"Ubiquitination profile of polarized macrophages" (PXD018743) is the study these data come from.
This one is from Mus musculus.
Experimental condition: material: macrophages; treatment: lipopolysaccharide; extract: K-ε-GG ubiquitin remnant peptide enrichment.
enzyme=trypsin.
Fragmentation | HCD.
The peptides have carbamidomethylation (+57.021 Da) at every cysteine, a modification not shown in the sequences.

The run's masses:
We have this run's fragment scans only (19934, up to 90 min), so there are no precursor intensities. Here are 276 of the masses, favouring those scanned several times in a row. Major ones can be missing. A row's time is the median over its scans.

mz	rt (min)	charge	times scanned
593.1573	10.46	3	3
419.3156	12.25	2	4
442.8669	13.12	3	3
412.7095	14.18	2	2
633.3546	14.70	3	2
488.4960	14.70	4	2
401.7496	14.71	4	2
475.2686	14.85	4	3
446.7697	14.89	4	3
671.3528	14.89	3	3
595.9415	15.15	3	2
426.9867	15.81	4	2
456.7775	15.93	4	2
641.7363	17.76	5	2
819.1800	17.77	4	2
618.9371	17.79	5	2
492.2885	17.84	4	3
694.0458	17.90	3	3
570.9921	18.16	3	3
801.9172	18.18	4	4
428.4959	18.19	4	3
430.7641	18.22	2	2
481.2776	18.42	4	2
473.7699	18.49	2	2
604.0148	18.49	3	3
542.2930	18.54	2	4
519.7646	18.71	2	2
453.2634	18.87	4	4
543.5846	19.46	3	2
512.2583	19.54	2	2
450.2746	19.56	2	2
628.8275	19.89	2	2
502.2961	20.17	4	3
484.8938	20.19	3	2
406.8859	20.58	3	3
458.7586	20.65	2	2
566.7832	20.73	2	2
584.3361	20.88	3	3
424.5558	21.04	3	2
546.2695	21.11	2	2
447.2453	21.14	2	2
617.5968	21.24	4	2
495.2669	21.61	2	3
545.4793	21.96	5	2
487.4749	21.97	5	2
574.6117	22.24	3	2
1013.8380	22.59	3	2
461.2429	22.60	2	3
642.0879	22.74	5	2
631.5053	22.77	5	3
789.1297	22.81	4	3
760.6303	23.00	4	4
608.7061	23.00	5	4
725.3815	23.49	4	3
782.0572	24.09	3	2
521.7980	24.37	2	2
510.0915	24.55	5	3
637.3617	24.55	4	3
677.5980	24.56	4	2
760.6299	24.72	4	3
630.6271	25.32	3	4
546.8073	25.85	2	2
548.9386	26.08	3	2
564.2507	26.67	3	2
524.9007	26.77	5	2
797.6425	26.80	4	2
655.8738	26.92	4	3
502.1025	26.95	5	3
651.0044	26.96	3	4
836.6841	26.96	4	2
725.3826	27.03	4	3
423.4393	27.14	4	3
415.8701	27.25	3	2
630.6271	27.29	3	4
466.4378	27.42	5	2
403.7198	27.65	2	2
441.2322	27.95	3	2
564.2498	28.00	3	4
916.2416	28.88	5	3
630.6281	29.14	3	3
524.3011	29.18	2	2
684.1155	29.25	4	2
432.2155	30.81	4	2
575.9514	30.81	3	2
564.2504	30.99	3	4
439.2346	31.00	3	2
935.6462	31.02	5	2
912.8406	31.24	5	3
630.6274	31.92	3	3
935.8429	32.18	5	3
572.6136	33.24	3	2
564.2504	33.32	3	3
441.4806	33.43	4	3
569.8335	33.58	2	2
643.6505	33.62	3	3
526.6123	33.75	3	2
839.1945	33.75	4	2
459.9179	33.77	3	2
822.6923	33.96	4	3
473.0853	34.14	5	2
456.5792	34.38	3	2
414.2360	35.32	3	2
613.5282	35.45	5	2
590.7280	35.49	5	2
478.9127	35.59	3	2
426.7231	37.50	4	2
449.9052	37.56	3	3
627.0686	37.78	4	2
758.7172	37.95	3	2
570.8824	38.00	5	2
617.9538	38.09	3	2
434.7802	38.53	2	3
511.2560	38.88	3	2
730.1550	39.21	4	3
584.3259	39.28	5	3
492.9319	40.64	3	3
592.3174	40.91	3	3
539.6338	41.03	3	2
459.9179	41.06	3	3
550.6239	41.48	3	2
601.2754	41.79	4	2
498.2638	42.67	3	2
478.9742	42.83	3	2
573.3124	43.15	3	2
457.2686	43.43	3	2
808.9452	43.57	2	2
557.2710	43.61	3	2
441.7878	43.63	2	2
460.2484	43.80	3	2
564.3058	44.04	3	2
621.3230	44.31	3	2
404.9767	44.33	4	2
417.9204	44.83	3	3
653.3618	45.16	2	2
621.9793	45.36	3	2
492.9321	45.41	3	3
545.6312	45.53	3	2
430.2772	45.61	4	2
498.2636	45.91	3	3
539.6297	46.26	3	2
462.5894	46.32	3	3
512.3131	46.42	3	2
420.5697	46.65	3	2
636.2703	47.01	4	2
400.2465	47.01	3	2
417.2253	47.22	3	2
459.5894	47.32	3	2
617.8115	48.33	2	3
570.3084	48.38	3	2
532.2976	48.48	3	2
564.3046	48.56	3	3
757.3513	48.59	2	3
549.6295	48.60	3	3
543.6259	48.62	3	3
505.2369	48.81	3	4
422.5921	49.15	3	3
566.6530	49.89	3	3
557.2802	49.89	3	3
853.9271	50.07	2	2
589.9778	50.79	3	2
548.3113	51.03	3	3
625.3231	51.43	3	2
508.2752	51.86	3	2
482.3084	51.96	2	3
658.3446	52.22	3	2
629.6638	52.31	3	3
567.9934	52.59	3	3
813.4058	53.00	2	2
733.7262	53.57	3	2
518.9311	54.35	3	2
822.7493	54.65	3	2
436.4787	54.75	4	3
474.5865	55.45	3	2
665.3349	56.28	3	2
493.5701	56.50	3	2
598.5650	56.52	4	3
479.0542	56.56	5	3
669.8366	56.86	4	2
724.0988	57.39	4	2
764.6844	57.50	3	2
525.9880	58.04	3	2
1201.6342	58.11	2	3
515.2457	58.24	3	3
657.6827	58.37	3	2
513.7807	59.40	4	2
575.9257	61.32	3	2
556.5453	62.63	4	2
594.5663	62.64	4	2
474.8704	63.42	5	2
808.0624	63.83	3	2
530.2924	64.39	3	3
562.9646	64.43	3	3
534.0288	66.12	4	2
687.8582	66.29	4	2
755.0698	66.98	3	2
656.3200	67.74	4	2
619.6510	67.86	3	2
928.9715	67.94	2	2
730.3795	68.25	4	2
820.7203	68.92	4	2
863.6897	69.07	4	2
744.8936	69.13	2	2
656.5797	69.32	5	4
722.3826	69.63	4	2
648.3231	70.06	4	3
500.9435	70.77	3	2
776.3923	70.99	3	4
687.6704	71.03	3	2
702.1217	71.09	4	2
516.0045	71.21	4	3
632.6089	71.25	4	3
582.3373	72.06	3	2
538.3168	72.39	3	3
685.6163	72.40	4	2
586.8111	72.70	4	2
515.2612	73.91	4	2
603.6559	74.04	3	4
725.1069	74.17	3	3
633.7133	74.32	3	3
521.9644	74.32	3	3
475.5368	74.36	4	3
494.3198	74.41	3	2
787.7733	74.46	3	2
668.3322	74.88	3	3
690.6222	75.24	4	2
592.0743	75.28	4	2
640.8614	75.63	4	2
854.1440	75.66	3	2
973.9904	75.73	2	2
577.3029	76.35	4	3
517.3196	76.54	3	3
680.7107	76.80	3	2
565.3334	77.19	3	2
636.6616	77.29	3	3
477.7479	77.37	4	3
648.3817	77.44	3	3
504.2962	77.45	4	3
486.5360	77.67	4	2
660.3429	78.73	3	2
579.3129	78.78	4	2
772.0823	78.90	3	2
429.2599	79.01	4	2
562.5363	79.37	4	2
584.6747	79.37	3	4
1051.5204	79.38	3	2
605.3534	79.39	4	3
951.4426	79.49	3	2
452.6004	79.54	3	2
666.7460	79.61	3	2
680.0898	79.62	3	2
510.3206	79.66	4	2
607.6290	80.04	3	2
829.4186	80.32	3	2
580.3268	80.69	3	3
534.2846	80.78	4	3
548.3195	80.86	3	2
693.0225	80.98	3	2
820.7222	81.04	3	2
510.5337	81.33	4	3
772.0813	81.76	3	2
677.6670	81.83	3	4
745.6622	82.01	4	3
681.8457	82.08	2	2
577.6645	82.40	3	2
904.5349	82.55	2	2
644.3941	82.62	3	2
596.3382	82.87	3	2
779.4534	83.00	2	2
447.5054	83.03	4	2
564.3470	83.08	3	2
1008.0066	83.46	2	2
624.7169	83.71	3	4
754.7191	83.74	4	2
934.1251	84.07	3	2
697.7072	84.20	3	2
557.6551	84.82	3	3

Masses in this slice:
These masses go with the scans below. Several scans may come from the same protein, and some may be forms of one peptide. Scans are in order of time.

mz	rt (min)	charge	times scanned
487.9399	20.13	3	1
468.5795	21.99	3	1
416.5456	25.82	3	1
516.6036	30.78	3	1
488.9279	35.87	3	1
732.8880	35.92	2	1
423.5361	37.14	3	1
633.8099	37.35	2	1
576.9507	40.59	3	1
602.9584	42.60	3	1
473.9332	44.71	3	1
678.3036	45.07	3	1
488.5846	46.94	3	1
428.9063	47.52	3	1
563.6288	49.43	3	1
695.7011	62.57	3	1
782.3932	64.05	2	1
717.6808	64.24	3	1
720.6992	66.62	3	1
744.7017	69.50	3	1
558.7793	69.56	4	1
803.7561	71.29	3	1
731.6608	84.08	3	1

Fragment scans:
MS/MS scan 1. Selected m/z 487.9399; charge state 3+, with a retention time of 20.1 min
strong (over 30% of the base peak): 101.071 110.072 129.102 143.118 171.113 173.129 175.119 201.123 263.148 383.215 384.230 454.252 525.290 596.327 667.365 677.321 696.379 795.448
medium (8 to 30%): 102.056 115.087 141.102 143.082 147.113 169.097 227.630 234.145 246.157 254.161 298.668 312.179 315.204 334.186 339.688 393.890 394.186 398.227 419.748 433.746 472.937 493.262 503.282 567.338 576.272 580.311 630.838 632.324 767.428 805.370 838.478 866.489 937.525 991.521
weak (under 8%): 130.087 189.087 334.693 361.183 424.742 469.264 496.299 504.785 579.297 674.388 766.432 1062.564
Putative peptide: RPK[GG]AEVAAAAAHR
ID confidence: confident, 99%
Protein: Ubiquitin-like modifier-activating enzyme 7 (Uba7, Q9DBK7)
Peak annotations: 102.056 -> immonium E, 110.072 -> immonium H, 115.087 -> internal-AA-CO, 143.082 -> internal-AA, 143.118 -> internal-VA-CO, 171.113 -> internal-VA, 175.119 -> y1+, 227.630 -> y4++, 254.161 -> b2+, 263.148 -> y5++, 298.668 -> y6++, 312.179 -> y2+, 334.186 -> y7++, 339.688 -> b5-H2O++, 383.215 -> y3+, 398.227 -> b6++, 424.742 -> b7-H2O++, 433.746 -> b7++, 454.252 -> y4+, 469.264 -> b8++, 496.299 -> b3+, 504.785 -> b9++, 525.290 -> y5+, 567.338 -> b4+, 579.297 -> y6-NH3+, 596.327 -> y6+, 667.365 -> y7+, 696.379 -> b5+, 766.432 -> y8+, 795.448 -> b6+, 866.489 -> b7+, 937.525 -> b8+, 1062.564 -> b10-NH3+

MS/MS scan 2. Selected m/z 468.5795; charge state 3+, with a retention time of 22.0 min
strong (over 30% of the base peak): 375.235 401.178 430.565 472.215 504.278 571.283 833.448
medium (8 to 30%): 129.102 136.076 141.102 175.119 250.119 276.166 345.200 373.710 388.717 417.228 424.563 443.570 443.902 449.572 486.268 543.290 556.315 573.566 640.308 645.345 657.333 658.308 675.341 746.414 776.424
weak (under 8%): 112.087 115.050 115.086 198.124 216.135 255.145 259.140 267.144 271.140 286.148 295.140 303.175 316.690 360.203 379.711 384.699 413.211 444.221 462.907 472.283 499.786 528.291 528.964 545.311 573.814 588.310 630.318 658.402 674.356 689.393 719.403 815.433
Putative peptide: REDAVSK[GG]EVTR
ID confidence: confident, 99%
Protein: Translocon-associated protein subunit gamma (Ssr3, Q9DCF9)
Peak annotations: 112.087 -> immonium R-NH3, 175.119 -> y1+, 259.140 -> y2-NH3+, 276.166 -> y2+, 286.148 -> b2+, 373.710 -> y5++, 375.235 -> y3+, 401.178 -> b3+, 417.228 -> y6++, 444.221 -> a4+, 462.907 -> precursor-NH3+++, 472.215 -> b4+, 486.268 -> y4-H2O+, 504.278 -> y4+, 543.290 -> a5+, 571.283 -> b5+, 630.318 -> a6+, 640.308 -> b6-H2O+, 658.308 -> b6+, 746.414 -> y5+, 815.433 -> y6-H2O+, 833.448 -> y6+

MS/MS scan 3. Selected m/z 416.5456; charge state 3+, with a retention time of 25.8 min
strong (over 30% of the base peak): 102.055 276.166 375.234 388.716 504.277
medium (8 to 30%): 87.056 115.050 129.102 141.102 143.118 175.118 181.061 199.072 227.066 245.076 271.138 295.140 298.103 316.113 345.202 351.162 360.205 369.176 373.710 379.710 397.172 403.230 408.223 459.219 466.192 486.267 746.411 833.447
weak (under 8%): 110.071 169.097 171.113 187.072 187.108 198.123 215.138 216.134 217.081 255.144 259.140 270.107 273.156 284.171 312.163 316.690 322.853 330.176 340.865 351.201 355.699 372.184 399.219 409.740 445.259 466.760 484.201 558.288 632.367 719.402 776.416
Against scan 2, the neutral mass is about 156.10 Da lighter. Recurring here: scan 2's y1+, y2+, y3+, y4+, y5+, y5++ and y6+. Shifted by that mass: scan 2's b3+ to 245.076 (b2+ here), b4+ to 316.113 (b3+ here).
Putative peptide: EDAVSK[GG]EVTR
ID confidence: confident, 99%
Protein: Translocon-associated protein subunit gamma (Ssr3, Q9DCF9)
Peak annotations: 102.055 -> a1+, 143.118 -> internal-AV-CO, 169.097 -> internal-VS-H2O, 171.113 -> internal-AV, 175.118 -> y1+, 187.072 -> internal-DA, 187.108 -> internal-VS, 217.081 -> a2+, 227.066 -> b2-H2O+, 245.076 -> b2+, 259.140 -> y2-NH3+, 276.166 -> y2+, 298.103 -> b3-H2O+, 312.163 -> internal-SK[GG]-H2O, 316.113 -> b3+, 330.176 -> internal-SK[GG], 372.184 -> internal-K[GG]E, 373.710 -> y5++, 375.234 -> y3+, 397.172 -> b4-H2O+, 408.223 -> y6-H2O++, 459.219 -> internal-SK[GG]E, 466.760 -> y7++, 484.201 -> b5-H2O+, 486.267 -> y4-H2O+, 504.277 -> y4+, 558.288 -> internal-VSK[GG]E, 746.411 -> y5+, 833.447 -> y6+

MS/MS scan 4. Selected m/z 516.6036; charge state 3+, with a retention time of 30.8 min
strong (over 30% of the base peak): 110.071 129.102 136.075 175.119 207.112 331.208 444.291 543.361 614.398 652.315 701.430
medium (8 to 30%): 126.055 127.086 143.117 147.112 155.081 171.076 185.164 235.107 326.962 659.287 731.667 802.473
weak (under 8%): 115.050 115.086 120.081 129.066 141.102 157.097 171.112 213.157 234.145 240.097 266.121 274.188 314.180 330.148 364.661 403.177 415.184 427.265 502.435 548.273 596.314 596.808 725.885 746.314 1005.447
Putative peptide: K[GG]CQQSTSAVIGVR
ID confidence: confident, 99%
Protein: Inositol hexakisphosphate kinase 2 (Ip6k2, Q80V72)
Peak annotations: 129.102 -> internal-GV-CO, 143.117 -> internal-AV-CO, 157.097 -> internal-GV, 171.112 -> internal-AV, 175.119 -> y1+, 185.164 -> internal-VI-CO, 213.157 -> internal-VI, 266.121 -> b3++, 274.188 -> y2+, 314.180 -> y3-NH3+, 330.148 -> b4++, 331.208 -> y3+, 364.661 -> b5-H2O++, 403.177 -> b2+, 415.184 -> b6-H2O++, 427.265 -> y4-NH3+, 444.291 -> y4+, 543.361 -> y5+, 614.398 -> y6+, 659.287 -> b4+, 701.430 -> y7+, 746.314 -> b5+, 802.473 -> y8+, 1005.447 -> b8+

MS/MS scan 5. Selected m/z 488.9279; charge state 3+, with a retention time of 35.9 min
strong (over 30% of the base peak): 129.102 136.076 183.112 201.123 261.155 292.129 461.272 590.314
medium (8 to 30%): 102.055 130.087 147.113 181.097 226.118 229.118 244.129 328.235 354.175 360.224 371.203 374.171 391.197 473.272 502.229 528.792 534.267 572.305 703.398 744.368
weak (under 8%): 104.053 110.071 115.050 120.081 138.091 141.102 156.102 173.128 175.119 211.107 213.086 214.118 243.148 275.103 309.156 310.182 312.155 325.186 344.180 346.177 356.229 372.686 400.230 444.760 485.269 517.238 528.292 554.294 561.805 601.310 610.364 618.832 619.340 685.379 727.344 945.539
Putative peptide: EVYQK[GG]IETVNK
ID confidence: confident, 99%
Protein: Cytoplasmic aconitate hydratase (Aco1, P28271)
Peak annotations: 102.055 -> a1+, 129.102 -> y1-H2O+, 130.087 -> y1-NH3+, 136.076 -> immonium Y, 147.113 -> y1+, 201.123 -> a2+, 211.107 -> b2-H2O+, 214.118 -> internal-VN, 229.118 -> b2+, 244.129 -> y2-NH3+, 261.155 -> y2+, 292.129 -> internal-YQ, 328.235 -> internal-K[GG]I-CO, 344.180 -> internal-IET, 356.229 -> internal-K[GG]I, 360.224 -> y3+, 371.203 -> internal-QK[GG], 372.686 -> b5-H2O++, 374.171 -> b3-H2O+, 391.197 -> internal-VYQ, 461.272 -> y4+, 473.272 -> y7++, 485.269 -> internal-K[GG]IE, 502.229 -> b4-H2O+, 528.292 -> y8-H2O++, 528.792 -> y8-NH3++, 534.267 -> internal-YQK[GG], 572.305 -> y5-H2O+, 590.314 -> y5+, 618.832 -> y9++, 619.340 -> y9++ isotope, 703.398 -> y6+, 744.368 -> b5-H2O+, 945.539 -> y7+

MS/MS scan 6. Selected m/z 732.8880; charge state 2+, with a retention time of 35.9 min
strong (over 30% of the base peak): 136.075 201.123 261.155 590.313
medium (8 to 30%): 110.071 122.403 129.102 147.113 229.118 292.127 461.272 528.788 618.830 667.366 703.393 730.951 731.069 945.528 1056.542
Same neutral mass as scan 5, in a different charge state and at about the same time. Shared peaks include that scan's b2+, y1+, y2+, y4+, y5+, y6+, y7+ and y9++.
Putative peptide: EVYQK[GG]IETVNK
ID confidence: confident, 99%
Protein: Cytoplasmic aconitate hydratase (Aco1, P28271)
Peak annotations: 129.102 -> y1-H2O+, 136.075 -> immonium Y, 147.113 -> y1+, 201.123 -> a2+, 229.118 -> b2+, 261.155 -> y2+, 292.127 -> internal-YQ, 461.272 -> y4+, 528.788 -> y8-NH3++, 590.313 -> y5+, 618.830 -> y9++, 703.393 -> y6+, 945.528 -> y7+

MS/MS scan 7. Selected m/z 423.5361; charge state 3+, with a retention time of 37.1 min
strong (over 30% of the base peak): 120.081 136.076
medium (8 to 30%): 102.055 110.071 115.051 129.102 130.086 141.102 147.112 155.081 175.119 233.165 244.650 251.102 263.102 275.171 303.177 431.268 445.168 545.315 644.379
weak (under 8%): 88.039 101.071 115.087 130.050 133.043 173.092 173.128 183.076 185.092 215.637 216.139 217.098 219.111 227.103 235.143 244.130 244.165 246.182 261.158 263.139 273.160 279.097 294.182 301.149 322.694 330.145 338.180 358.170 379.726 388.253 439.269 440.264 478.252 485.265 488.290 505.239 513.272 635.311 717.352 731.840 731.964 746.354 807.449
Putative peptide: K[GG]DFESCLGAK
ID confidence: probable, 90%
Protein: Cytoplasmic aconitate hydratase (Aco1, P28271)
Peak annotations: 88.039 -> immonium D, 102.055 -> immonium E, 120.081 -> immonium F, 129.102 -> y1-H2O+, 130.086 -> y1-NH3+, 133.043 -> immonium C(cam), 147.112 -> y1+, 275.171 -> y3+, 358.170 -> b2+, 388.253 -> y4+, 505.239 -> b3+, 635.311 -> y6+, 746.354 -> y7-H2O+

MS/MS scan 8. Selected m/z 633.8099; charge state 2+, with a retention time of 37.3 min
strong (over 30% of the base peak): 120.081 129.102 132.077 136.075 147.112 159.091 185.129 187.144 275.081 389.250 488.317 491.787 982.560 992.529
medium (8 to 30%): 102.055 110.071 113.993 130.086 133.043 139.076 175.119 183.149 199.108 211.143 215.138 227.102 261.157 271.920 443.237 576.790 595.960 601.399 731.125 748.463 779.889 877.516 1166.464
Putative peptide: NCDEFLVK[GG]K
ID confidence: confident, 99%
Protein: Cytoplasmic aconitate hydratase (Aco1, P28271)
Peak annotations: 102.055 -> immonium E, 120.081 -> immonium F, 129.102 -> y1-H2O+, 130.086 -> y1-NH3+, 133.043 -> immonium C(cam), 147.112 -> y1+, 275.081 -> b2+, 389.250 -> y2+, 488.317 -> y3+, 576.790 -> y8++, 601.399 -> y4+, 748.463 -> y5+, 877.516 -> y6+, 992.529 -> y7+

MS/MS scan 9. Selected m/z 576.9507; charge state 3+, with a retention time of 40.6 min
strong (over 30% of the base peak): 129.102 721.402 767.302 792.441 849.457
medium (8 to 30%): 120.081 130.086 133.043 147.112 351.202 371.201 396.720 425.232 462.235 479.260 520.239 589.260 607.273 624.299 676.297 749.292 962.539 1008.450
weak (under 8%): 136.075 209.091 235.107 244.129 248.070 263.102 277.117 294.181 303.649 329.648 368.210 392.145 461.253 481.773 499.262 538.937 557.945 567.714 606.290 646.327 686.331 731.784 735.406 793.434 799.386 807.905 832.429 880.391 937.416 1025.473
Putative peptide: KDFESCLGAK[GG]QGFK
ID confidence: confident, 99%
Protein: Cytoplasmic aconitate hydratase (Aco1, P28271)
Peak annotations: 120.081 -> immonium F, 129.102 -> y1-H2O+, 130.086 -> y1-NH3+, 133.043 -> immonium C(cam), 147.112 -> y1+, 235.107 -> internal-DF-CO, 244.129 -> b2+, 248.070 -> internal-SC, 263.102 -> internal-DF, 277.117 -> internal-FE, 294.181 -> y2+, 351.202 -> y3+, 371.201 -> internal-K[GG]Q, 392.145 -> internal-DFE, 396.720 -> y6++, 425.232 -> y7++, 461.253 -> y4-H2O+, 462.235 -> y4-NH3+, 479.260 -> y4+, 481.773 -> y8++, 499.262 -> internal-GAK[GG]Q, 520.239 -> b4+, 589.260 -> b5-H2O+, 607.273 -> b5+, 721.402 -> y5+, 749.292 -> b6-H2O+, 767.302 -> b6+, 792.441 -> y6+, 832.429 -> y7-NH3+, 849.457 -> y7+, 880.391 -> b7+, 937.416 -> b8+, 962.539 -> y8+, 1008.450 -> b9+

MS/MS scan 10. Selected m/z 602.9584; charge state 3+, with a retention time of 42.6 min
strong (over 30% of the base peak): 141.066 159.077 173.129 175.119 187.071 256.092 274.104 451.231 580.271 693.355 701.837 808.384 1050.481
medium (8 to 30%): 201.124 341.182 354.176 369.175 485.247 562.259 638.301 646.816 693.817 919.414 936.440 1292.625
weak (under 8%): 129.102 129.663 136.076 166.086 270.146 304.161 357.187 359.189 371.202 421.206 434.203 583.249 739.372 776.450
Putative peptide: ADSLQK[GG]NQDLEFER
ID confidence: confident, 99%
Protein: Cytoplasmic aconitate hydratase (Aco1, P28271)
Peak annotations: 159.077 -> a2+, 173.129 -> internal-SL-CO, 175.119 -> y1+, 187.071 -> b2+, 201.124 -> internal-SL, 256.092 -> b3-H2O+, 274.104 -> b3+, 304.161 -> y2+, 357.187 -> internal-K[GG]N, 369.175 -> b4-H2O+, 371.202 -> internal-QK[GG], 434.203 -> y3-NH3+, 451.231 -> y3+, 485.247 -> internal-QK[GG]N, 562.259 -> y4-H2O+, 580.271 -> y4+, 638.301 -> y9-NH3++, 646.816 -> y9++, 693.355 -> y5+, 701.837 -> y10-H2O++, 739.372 -> b6-H2O+, 808.384 -> y6+, 919.414 -> y7-NH3+, 936.440 -> y7+, 1050.481 -> y8+, 1292.625 -> y9+

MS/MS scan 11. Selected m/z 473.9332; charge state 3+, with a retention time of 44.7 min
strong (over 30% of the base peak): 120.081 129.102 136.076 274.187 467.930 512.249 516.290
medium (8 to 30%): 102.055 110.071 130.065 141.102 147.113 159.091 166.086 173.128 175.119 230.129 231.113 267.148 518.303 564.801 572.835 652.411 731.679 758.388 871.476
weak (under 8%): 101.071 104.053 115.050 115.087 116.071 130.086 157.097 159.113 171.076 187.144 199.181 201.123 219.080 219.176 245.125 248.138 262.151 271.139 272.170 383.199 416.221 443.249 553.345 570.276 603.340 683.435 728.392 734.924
Putative peptide: QFLFRPK[GG]DVR
ID confidence: likely, 70%
Protein: Ubiquitin-like modifier-activating enzyme 7 (Uba7, Q9DBK7), if the peptide is right
Peak annotations: 101.071 -> a1+, 120.081 -> immonium F, 175.119 -> y1+, 248.138 -> a2+, 274.187 -> y2+, 467.930 -> precursor-H2O+++, 516.290 -> b7++, 564.801 -> b8-H2O++, 572.835 -> y8++, 728.392 -> y5+

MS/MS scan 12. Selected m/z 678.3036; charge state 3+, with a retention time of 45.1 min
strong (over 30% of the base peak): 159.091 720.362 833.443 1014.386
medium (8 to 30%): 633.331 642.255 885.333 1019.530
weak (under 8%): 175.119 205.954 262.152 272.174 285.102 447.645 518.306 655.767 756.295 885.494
Putative peptide: M[Oxidation]HEDINEEWISDK[GG]TR
ID confidence: confident, 99%
Protein: NADH-ubiquinone oxidoreductase 75 kDa subunit, mitochondrial (Ndufs1, Q91VD9)
Peak annotations: 159.091 -> immonium W, 175.119 -> y1+, 285.102 -> b2+, 518.306 -> y3+, 633.331 -> y4+, 642.255 -> b5+, 720.362 -> y5+, 756.295 -> b6+, 833.443 -> y6+, 885.333 -> b7+, 1014.386 -> b8+, 1019.530 -> y7+

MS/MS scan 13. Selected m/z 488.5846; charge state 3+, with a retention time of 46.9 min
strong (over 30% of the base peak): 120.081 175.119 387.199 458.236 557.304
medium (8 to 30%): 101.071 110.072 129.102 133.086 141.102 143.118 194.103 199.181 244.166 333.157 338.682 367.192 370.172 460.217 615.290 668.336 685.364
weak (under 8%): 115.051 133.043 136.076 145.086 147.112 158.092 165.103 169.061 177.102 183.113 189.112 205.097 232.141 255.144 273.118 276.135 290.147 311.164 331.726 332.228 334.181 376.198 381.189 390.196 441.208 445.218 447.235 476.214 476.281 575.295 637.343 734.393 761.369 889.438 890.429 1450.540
Putative peptide: QGFK[GG]GFQVAPDR
ID confidence: confident, 99%
Protein: Cytoplasmic aconitate hydratase (Aco1, P28271)
Peak annotations: 101.071 -> a1+, 120.081 -> immonium F, 158.092 -> a2+, 169.061 -> b2-NH3+, 175.119 -> y1+, 177.102 -> internal-GF-CO, 194.103 -> y3++, 205.097 -> internal-GF, 273.118 -> y2-NH3+, 276.135 -> internal-FQ, 290.147 -> y2+, 333.157 -> b3+, 334.181 -> y6-H2O++, 370.172 -> y3-NH3+, 381.189 -> b6-H2O++, 387.199 -> y3+, 390.196 -> b6++, 441.208 -> y4-NH3+, 445.218 -> b7-H2O++, 447.235 -> internal-GFK[GG], 458.236 -> y4+, 557.304 -> y5+, 575.295 -> b4+, 615.290 -> b5-NH3+, 685.364 -> y6+, 761.369 -> b6-H2O+

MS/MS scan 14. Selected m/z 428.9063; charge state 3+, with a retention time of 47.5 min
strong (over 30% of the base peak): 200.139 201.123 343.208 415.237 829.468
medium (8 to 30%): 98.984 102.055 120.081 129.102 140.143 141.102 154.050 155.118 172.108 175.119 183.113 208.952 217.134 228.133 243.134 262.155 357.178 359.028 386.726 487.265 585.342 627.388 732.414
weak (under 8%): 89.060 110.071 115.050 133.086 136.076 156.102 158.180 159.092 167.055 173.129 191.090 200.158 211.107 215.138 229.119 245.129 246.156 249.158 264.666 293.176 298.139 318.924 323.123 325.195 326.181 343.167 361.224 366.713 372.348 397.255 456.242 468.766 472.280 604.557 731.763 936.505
Putative peptide: NIEVPFK[GG]PAR
ID confidence: confident, 99%
Protein: Cytoplasmic aconitate hydratase (Aco1, P28271)
Peak annotations: 102.055 -> immonium E, 120.081 -> immonium F, 172.108 -> y3++, 175.119 -> y1+, 200.139 -> a2+, 201.123 -> internal-EV-CO, 211.107 -> b2-NH3+, 215.138 -> internal-IE-CO, 217.134 -> internal-PF-CO, 228.133 -> b2+, 229.119 -> internal-EV, 243.134 -> internal-IE, 245.129 -> internal-PF, 246.156 -> y2+, 293.176 -> y4++, 325.195 -> y3-H2O+, 326.181 -> y3-NH3+, 343.208 -> y3+, 357.178 -> b3+, 366.713 -> y5++, 415.237 -> y6++, 456.242 -> b4+, 487.265 -> internal-PFK[GG], 585.342 -> y4+, 732.414 -> y5+, 829.468 -> y6+

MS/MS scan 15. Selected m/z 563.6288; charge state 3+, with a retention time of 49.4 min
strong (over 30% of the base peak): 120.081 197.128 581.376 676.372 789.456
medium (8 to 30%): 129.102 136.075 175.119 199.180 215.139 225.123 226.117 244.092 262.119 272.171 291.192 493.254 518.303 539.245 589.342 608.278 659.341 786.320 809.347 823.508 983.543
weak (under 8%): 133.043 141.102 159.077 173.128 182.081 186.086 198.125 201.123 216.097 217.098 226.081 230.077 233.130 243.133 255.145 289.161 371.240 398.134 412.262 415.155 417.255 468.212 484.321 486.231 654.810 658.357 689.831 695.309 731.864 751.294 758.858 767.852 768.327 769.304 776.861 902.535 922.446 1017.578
Putative peptide: FNETTLCK[GG]PLVPR
ID confidence: confident, 99%
Protein: Inositol hexakisphosphate kinase 2 (Ip6k2, Q80V72)
Peak annotations: 120.081 -> immonium F, 133.043 -> immonium C(cam), 175.119 -> y1+, 255.145 -> y2-NH3+, 262.119 -> b2+, 272.171 -> y2+, 291.192 -> y5++, 371.240 -> y3+, 412.262 -> y6++, 484.321 -> y4+, 581.376 -> y5+, 823.508 -> y6+, 983.543 -> y7+

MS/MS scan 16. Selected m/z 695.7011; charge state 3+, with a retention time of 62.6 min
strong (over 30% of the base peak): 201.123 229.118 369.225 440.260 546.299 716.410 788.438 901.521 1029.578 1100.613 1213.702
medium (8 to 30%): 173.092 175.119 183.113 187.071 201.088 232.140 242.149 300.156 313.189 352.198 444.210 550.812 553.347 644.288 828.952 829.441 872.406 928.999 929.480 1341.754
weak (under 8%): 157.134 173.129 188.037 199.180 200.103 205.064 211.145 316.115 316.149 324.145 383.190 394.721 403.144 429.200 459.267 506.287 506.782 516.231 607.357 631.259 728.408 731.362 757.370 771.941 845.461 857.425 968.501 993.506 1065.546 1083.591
Putative peptide: LDAESDLQLAQIK[GG]SNLGR
ID confidence: confident, 99%
Protein: Proteasome activator complex subunit 4 (Psme4, Q5SSW2)
Peak annotations: 173.092 -> internal-AE-CO, 175.119 -> y1+, 187.071 -> internal-DA, 200.103 -> internal-AQ, 201.088 -> internal-AE, 201.123 -> a2+, 229.118 -> b2+, 232.140 -> y2+, 242.149 -> internal-LQ, 300.156 -> b3+, 313.189 -> internal-QLA, 316.115 -> internal-DAE, 316.149 -> internal-SDL, 394.721 -> y6++, 403.144 -> internal-DAES, 429.200 -> b4+, 444.210 -> internal-SDLQ, 459.267 -> y4+, 506.287 -> y8-H2O++, 506.782 -> y8-NH3++, 516.231 -> b5+, 546.299 -> y5+, 550.812 -> y9++, 607.357 -> y10++, 631.259 -> b6+, 788.438 -> y6+, 828.952 -> y14++, 872.406 -> b8+, 901.521 -> y7+, 928.999 -> y16++, 1029.578 -> y8+, 1083.591 -> y9-NH3+, 1100.613 -> y9+, 1213.702 -> y10+, 1341.754 -> y11+
Probably co-isolated: GM[Oxidation]LSTHLTSM[Oxidation]FEYLAPPR, 3+, precursor 695.00. Ions: 205.064 -> b2+, 369.225 -> y3+, 440.260 -> y4+, 553.347 -> y5+, 716.410 -> y6+

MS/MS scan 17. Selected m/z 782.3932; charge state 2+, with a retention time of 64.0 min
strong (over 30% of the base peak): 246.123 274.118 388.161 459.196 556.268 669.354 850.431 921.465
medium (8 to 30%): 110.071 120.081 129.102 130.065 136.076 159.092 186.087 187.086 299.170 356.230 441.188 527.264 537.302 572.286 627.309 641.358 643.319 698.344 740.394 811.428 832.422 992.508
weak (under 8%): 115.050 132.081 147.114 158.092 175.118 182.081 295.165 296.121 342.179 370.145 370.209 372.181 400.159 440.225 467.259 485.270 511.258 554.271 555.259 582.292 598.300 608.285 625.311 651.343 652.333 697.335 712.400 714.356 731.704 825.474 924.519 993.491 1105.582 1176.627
Putative peptide: SWNALAAPSEK[GG]LY
ID confidence: confident, 99%
Protein: Cytoplasmic aconitate hydratase (Aco1, P28271)
Peak annotations: 136.076 -> immonium Y, 158.092 -> internal-NA-CO, 159.092 -> immonium W, 182.081 -> y1+, 186.087 -> internal-NA, 246.123 -> a2+, 274.118 -> b2+, 295.165 -> y2+, 299.170 -> internal-NAL, 356.230 -> internal-K[GG]L, 370.209 -> internal-NALA, 388.161 -> b3+, 441.188 -> b4-H2O+, 459.196 -> b4+, 467.259 -> internal-EK[GG]L-H2O, 485.270 -> internal-EK[GG]L, 537.302 -> y3+, 554.271 -> b5-H2O+, 555.259 -> b5-NH3+, 556.268 -> internal-PSEK[GG], 572.286 -> b5+, 625.311 -> b6-H2O+, 643.319 -> b6+, 669.354 -> internal-PSEK[GG]L, 697.335 -> b7-NH3+, 714.356 -> b7+, 832.422 -> y6-H2O+, 850.431 -> y6+, 921.465 -> y7+, 992.508 -> y8+, 1105.582 -> y9+, 1176.627 -> y10+

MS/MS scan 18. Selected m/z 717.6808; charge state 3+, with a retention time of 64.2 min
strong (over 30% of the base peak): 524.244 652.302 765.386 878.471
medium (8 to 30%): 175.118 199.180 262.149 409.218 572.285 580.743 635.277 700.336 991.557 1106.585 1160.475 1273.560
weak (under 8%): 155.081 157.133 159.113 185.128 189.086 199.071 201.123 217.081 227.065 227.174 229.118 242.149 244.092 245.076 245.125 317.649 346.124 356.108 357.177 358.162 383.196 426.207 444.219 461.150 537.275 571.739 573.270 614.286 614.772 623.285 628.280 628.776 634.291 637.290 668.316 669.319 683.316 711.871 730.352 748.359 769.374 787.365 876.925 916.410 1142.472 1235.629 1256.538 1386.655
Putative peptide: GGSK[GG]QQSEEDLLLQDFSR
ID confidence: confident, 99%
Protein: Translocon-associated protein subunit gamma (Ssr3, Q9DCF9)
Peak annotations: 175.118 -> y1+, 189.086 -> internal-SE-CO, 199.071 -> internal-SE-H2O, 199.180 -> internal-LL-CO, 201.123 -> internal-DL-CO, 217.081 -> internal-SE, 227.065 -> internal-ED-H2O, 227.174 -> internal-LL, 229.118 -> internal-DL, 242.149 -> internal-LQ, 244.092 -> internal-QD, 245.076 -> internal-ED, 245.125 -> y2-NH3+, 262.149 -> y2+, 317.649 -> y5-H2O++, 346.124 -> internal-SEE, 357.177 -> internal-LQD, 358.162 -> internal-EDL, 383.196 -> y6++, 409.218 -> y3+, 426.207 -> b4-H2O+, 444.219 -> b4+, 461.150 -> internal-SEED, 524.244 -> y4+, 571.739 -> b10-H2O++, 580.743 -> b10++, 628.280 -> b11-H2O++, 628.776 -> b11-NH3++, 634.291 -> y5-H2O+, 635.277 -> y5-NH3+, 637.290 -> b11++, 652.302 -> y5+, 700.336 -> b6+, 748.359 -> y6-NH3+, 765.386 -> y6+, 787.365 -> b7+, 878.471 -> y7+, 916.410 -> b8+, 991.557 -> y8+, 1106.585 -> y9+, 1142.472 -> b10-H2O+, 1160.475 -> b10+, 1235.629 -> y10+, 1256.538 -> b11-NH3+, 1273.560 -> b11+, 1386.655 -> b12+

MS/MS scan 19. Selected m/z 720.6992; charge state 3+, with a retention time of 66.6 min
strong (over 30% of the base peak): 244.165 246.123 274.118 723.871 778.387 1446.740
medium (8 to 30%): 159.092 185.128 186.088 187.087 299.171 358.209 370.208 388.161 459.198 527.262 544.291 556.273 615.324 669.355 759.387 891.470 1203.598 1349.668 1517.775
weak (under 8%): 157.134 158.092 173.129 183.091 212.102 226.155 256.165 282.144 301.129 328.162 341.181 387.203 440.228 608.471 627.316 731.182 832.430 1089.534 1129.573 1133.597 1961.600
Relative to scan 17, this peptide measures about 596.30 Da heavier. Recurring here: that scan's b2+, b3+ and b4+. Shifted by that mass: scan 17's y1+ to 778.387 (y6+ here), y2+ to 891.470 (y7+ here), y6+ to 1446.740 (y11+ here), y7+ to 1517.775 (y12+ here).
Putative peptide: SWNALAAPSEK[GG]LYAWNPK
ID confidence: confident, 99%
Protein: Cytoplasmic aconitate hydratase (Aco1, P28271)
Peak annotations: 157.134 -> internal-AL-CO, 158.092 -> internal-NA-CO, 159.092 -> immonium W, 185.128 -> internal-AL, 186.088 -> internal-NA, 212.102 -> internal-NP, 226.155 -> y2-H2O+, 244.165 -> y2+, 246.123 -> a2+, 256.165 -> internal-ALA, 274.118 -> b2+, 299.171 -> internal-NAL, 301.129 -> internal-WN, 341.181 -> y3-NH3+, 358.209 -> y3+, 370.208 -> internal-NALA, 388.161 -> b3+, 459.198 -> b4+, 527.262 -> y4-NH3+, 544.291 -> y4+, 556.273 -> internal-PSEK[GG], 615.324 -> y5+, 669.355 -> internal-PSEK[GG]L, 723.871 -> y11++, 759.387 -> y12++, 778.387 -> y6+, 891.470 -> y7+, 1446.740 -> y11+, 1517.775 -> y12+

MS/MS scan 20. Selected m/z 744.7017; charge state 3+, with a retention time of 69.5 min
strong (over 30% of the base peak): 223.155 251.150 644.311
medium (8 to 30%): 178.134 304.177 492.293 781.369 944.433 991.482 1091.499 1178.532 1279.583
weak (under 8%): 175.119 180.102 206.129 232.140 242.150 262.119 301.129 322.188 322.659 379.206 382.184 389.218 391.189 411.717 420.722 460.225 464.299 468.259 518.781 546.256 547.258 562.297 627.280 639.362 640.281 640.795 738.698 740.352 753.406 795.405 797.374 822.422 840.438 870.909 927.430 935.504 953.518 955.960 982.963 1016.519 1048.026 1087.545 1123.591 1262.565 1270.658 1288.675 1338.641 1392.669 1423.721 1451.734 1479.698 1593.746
Putative peptide: HLAGLFNSITSFYHPSNNGR
ID confidence: confident, 99%
Protein: Proteasome activator complex subunit 4 (Psme4, Q5SSW2)
Peak annotations: 175.119 -> y1+, 223.155 -> a2+, 232.140 -> y2+, 242.150 -> internal-LAG, 251.150 -> b2+, 262.119 -> internal-FN, 301.129 -> internal-YH, 304.177 -> b3-H2O+, 322.188 -> b3+, 322.659 -> y6++, 379.206 -> b4+, 382.184 -> y7-H2O++, 389.218 -> internal-AGLF, 391.189 -> y7++, 411.717 -> b8-H2O++, 420.722 -> b8++, 460.225 -> y4+, 464.299 -> a5+, 468.259 -> b9-H2O++, 492.293 -> b5+, 518.781 -> b10-H2O++, 546.256 -> y9++, 547.258 -> y5+, 562.297 -> b11-H2O++, 627.280 -> y6-NH3+, 639.362 -> b6+, 644.311 -> y6+, 738.698 -> precursor-H2O+++, 740.352 -> y13++, 753.406 -> b7+, 781.369 -> y7+, 797.374 -> y14++, 822.422 -> b8-H2O+, 840.438 -> b8+, 870.909 -> y15++, 935.504 -> b9-H2O+, 944.433 -> y8+, 953.518 -> b9+, 955.960 -> y17++, 982.963 -> y18-NH3++, 991.482 -> y18++, 1048.026 -> y19++, 1091.499 -> y9+, 1123.591 -> b11-H2O+, 1178.532 -> y10+, 1262.565 -> y11-NH3+, 1270.658 -> b12-H2O+, 1279.583 -> y11+, 1288.675 -> b12+, 1392.669 -> y12+, 1451.734 -> b13+, 1479.698 -> y13+, 1593.746 -> y14+

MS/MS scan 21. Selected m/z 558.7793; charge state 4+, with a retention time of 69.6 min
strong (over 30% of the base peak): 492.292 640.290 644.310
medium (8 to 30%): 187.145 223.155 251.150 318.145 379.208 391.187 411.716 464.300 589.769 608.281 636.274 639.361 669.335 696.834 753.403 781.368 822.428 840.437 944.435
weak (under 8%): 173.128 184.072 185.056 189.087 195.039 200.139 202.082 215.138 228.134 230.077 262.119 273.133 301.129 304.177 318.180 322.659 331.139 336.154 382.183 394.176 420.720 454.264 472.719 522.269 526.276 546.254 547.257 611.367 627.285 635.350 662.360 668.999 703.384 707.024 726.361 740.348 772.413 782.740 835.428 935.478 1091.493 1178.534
The same neutral mass as scan 20, in a different charge state and at about the same time. The peaks in common include that scan's y6++, y7+, y7++, y8+, y9+, y9++, y10+ and y13++.
Putative peptide: HLAGLFNSITSFYHPSNNGR
ID confidence: confident, 99%
Protein: Proteasome activator complex subunit 4 (Psme4, Q5SSW2)
Peak annotations: 184.072 -> internal-NS-H2O, 187.145 -> internal-IT-CO, 189.087 -> internal-TS, 202.082 -> internal-NS, 215.138 -> internal-IT, 223.155 -> a2+, 251.150 -> b2+, 262.119 -> internal-FN, 273.133 -> internal-YH-CO, 301.129 -> internal-YH, 304.177 -> b3-H2O+, 318.145 -> internal-TSF-H2O, 318.180 -> internal-GLF, 322.659 -> y6++, 336.154 -> internal-TSF, 379.208 -> b4+, 382.183 -> y7-H2O++, 391.187 -> y7++, 411.716 -> b8-H2O++, 420.720 -> b8++, 464.300 -> a5+, 472.719 -> y8++, 492.292 -> b5+, 546.254 -> y9++, 547.257 -> y5+, 589.769 -> y10++, 611.367 -> a6+, 627.285 -> y6-NH3+, 639.361 -> b6+, 640.290 -> y11++, 644.310 -> y6+, 696.834 -> y12++, 726.361 -> b13++, 740.348 -> y13++, 753.403 -> b7+, 781.368 -> y7+, 822.428 -> b8-H2O+, 840.437 -> b8+, 944.435 -> y8+, 1091.493 -> y9+, 1178.534 -> y10+
Probably co-isolated: DNTINLIHTFRDYLHYHIKCSK, 5+, precursor 558.49. Ions: 230.077 -> b2+, 394.176 -> y3+, 522.269 -> y4+, 635.350 -> y5+, 772.413 -> y6+, 935.478 -> y7+

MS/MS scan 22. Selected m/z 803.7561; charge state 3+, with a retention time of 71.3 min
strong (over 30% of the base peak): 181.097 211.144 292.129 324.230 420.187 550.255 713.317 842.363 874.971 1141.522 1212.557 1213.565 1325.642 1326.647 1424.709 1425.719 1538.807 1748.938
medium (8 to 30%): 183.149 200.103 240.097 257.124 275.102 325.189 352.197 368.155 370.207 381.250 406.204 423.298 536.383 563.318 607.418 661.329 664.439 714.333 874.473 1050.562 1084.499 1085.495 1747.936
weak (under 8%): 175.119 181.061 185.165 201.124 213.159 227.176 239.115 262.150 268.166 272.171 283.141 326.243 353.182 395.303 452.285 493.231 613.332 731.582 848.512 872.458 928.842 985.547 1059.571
Putative peptide: YQQAGLPLIVLAGK[GG]EYGSGSSR via the M+1 peak
ID confidence: confident, 99%
Protein: Cytoplasmic aconitate hydratase (Aco1, P28271)
Peak annotations: 175.119 -> y1+, 183.149 -> internal-LP-CO, 185.165 -> internal-IV-CO, 200.103 -> internal-QA, 211.144 -> internal-LP, 213.159 -> internal-IV, 227.176 -> internal-LI, 257.124 -> internal-QQ, 262.150 -> y2+, 268.166 -> internal-GLP, 275.102 -> b2-NH3+, 292.129 -> b2+, 324.230 -> internal-LPL, 326.243 -> internal-LIV, 370.207 -> internal-QAGL, 381.250 -> internal-GLPL, 406.204 -> y4+, 420.187 -> b3+, 423.298 -> internal-PLIV, 493.231 -> y5+, 536.383 -> internal-PLIVL, 550.255 -> y6+, 607.418 -> internal-PLIVLA, 661.329 -> b6+, 713.317 -> y7+, 842.363 -> y8+, 874.473 -> y16++, 874.971 -> y16++ isotope, 1050.562 -> y20-NH3++, 1084.499 -> y9+, 1085.495 -> y9+ isotope, 1141.522 -> y10+, 1212.557 -> y11+, 1213.565 -> y11+ isotope, 1325.642 -> y12+, 1326.647 -> y12+ isotope, 1424.709 -> y13+, 1425.719 -> y13+ isotope, 1747.936 -> y16+, 1748.938 -> y16+ isotope

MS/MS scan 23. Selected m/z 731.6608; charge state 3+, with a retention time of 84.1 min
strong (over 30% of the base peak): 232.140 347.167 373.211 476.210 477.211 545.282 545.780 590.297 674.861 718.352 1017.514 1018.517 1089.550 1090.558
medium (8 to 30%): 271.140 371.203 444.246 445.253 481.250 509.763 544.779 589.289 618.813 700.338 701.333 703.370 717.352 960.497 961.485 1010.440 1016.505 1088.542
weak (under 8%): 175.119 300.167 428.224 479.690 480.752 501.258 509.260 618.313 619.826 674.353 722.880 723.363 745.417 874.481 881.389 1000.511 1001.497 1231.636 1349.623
Putative peptide: unassigned

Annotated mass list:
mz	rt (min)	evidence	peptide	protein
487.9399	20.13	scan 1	RPK[GG]AEVAAAAAHR	Uba7
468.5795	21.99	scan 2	REDAVSK[GG]EVTR	Ssr3
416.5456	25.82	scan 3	EDAVSK[GG]EVTR	Ssr3
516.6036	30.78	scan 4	K[GG]CQQSTSAVIGVR	Ip6k2
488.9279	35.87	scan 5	EVYQK[GG]IETVNK	Aco1
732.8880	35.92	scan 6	EVYQK[GG]IETVNK	Aco1
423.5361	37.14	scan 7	K[GG]DFESCLGAK	Aco1
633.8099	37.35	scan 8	NCDEFLVK[GG]K	Aco1
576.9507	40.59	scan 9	KDFESCLGAK[GG]QGFK	Aco1
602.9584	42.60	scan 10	ADSLQK[GG]NQDLEFER	Aco1
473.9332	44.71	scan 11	QFLFRPK[GG]DVR (uncertain)	Uba7, if the peptide is right
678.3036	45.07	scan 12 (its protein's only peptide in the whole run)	M[Oxidation]HEDINEEWISDK[GG]TR	Ndufs1 (rests on one peptide)
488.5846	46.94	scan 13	QGFK[GG]GFQVAPDR	Aco1
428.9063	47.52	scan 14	NIEVPFK[GG]PAR	Aco1
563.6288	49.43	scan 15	FNETTLCK[GG]PLVPR	Ip6k2
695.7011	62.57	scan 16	LDAESDLQLAQIK[GG]SNLGR	Psme4
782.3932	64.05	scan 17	SWNALAAPSEK[GG]LY	Aco1
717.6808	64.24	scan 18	GGSK[GG]QQSEEDLLLQDFSR	Ssr3
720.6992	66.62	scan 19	SWNALAAPSEK[GG]LYAWNPK	Aco1
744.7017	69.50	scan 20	HLAGLFNSITSFYHPSNNGR	Psme4
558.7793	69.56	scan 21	HLAGLFNSITSFYHPSNNGR	Psme4
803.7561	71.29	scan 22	YQQAGLPLIVLAGK[GG]EYGSGSSR via the M+1 peak	Aco1
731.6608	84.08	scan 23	not assigned	-

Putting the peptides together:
- Scans 2, 3 and 18: 3 peptides of Translocon-associated protein subunit gamma (Ssr3, Q9DCF9). These scans cover residues 5-22 and 92-102 of its 185 residues.
- Scans 4 and 15: 2 peptides of Inositol hexakisphosphate kinase 2 (Ip6k2, Q80V72). These scans cover residues 35-47 and 265-277 of its 448 residues.
- Scans 5, 6, 7, 8, 9, 10, 13, 14, 17, 19 and 22: 10 peptides of Cytoplasmic aconitate hydratase (Aco1, P28271). These scans cover residues 49-57, 73-82, 136-149, 387-408, 611-639 and 759-780 of its 889 residues.
- Scans 16, 20 and 21: 2 peptides of Proteasome activator complex subunit 4 (Psme4, Q5SSW2). These scans cover residues 44-61 and 329-348 of its 1843 residues.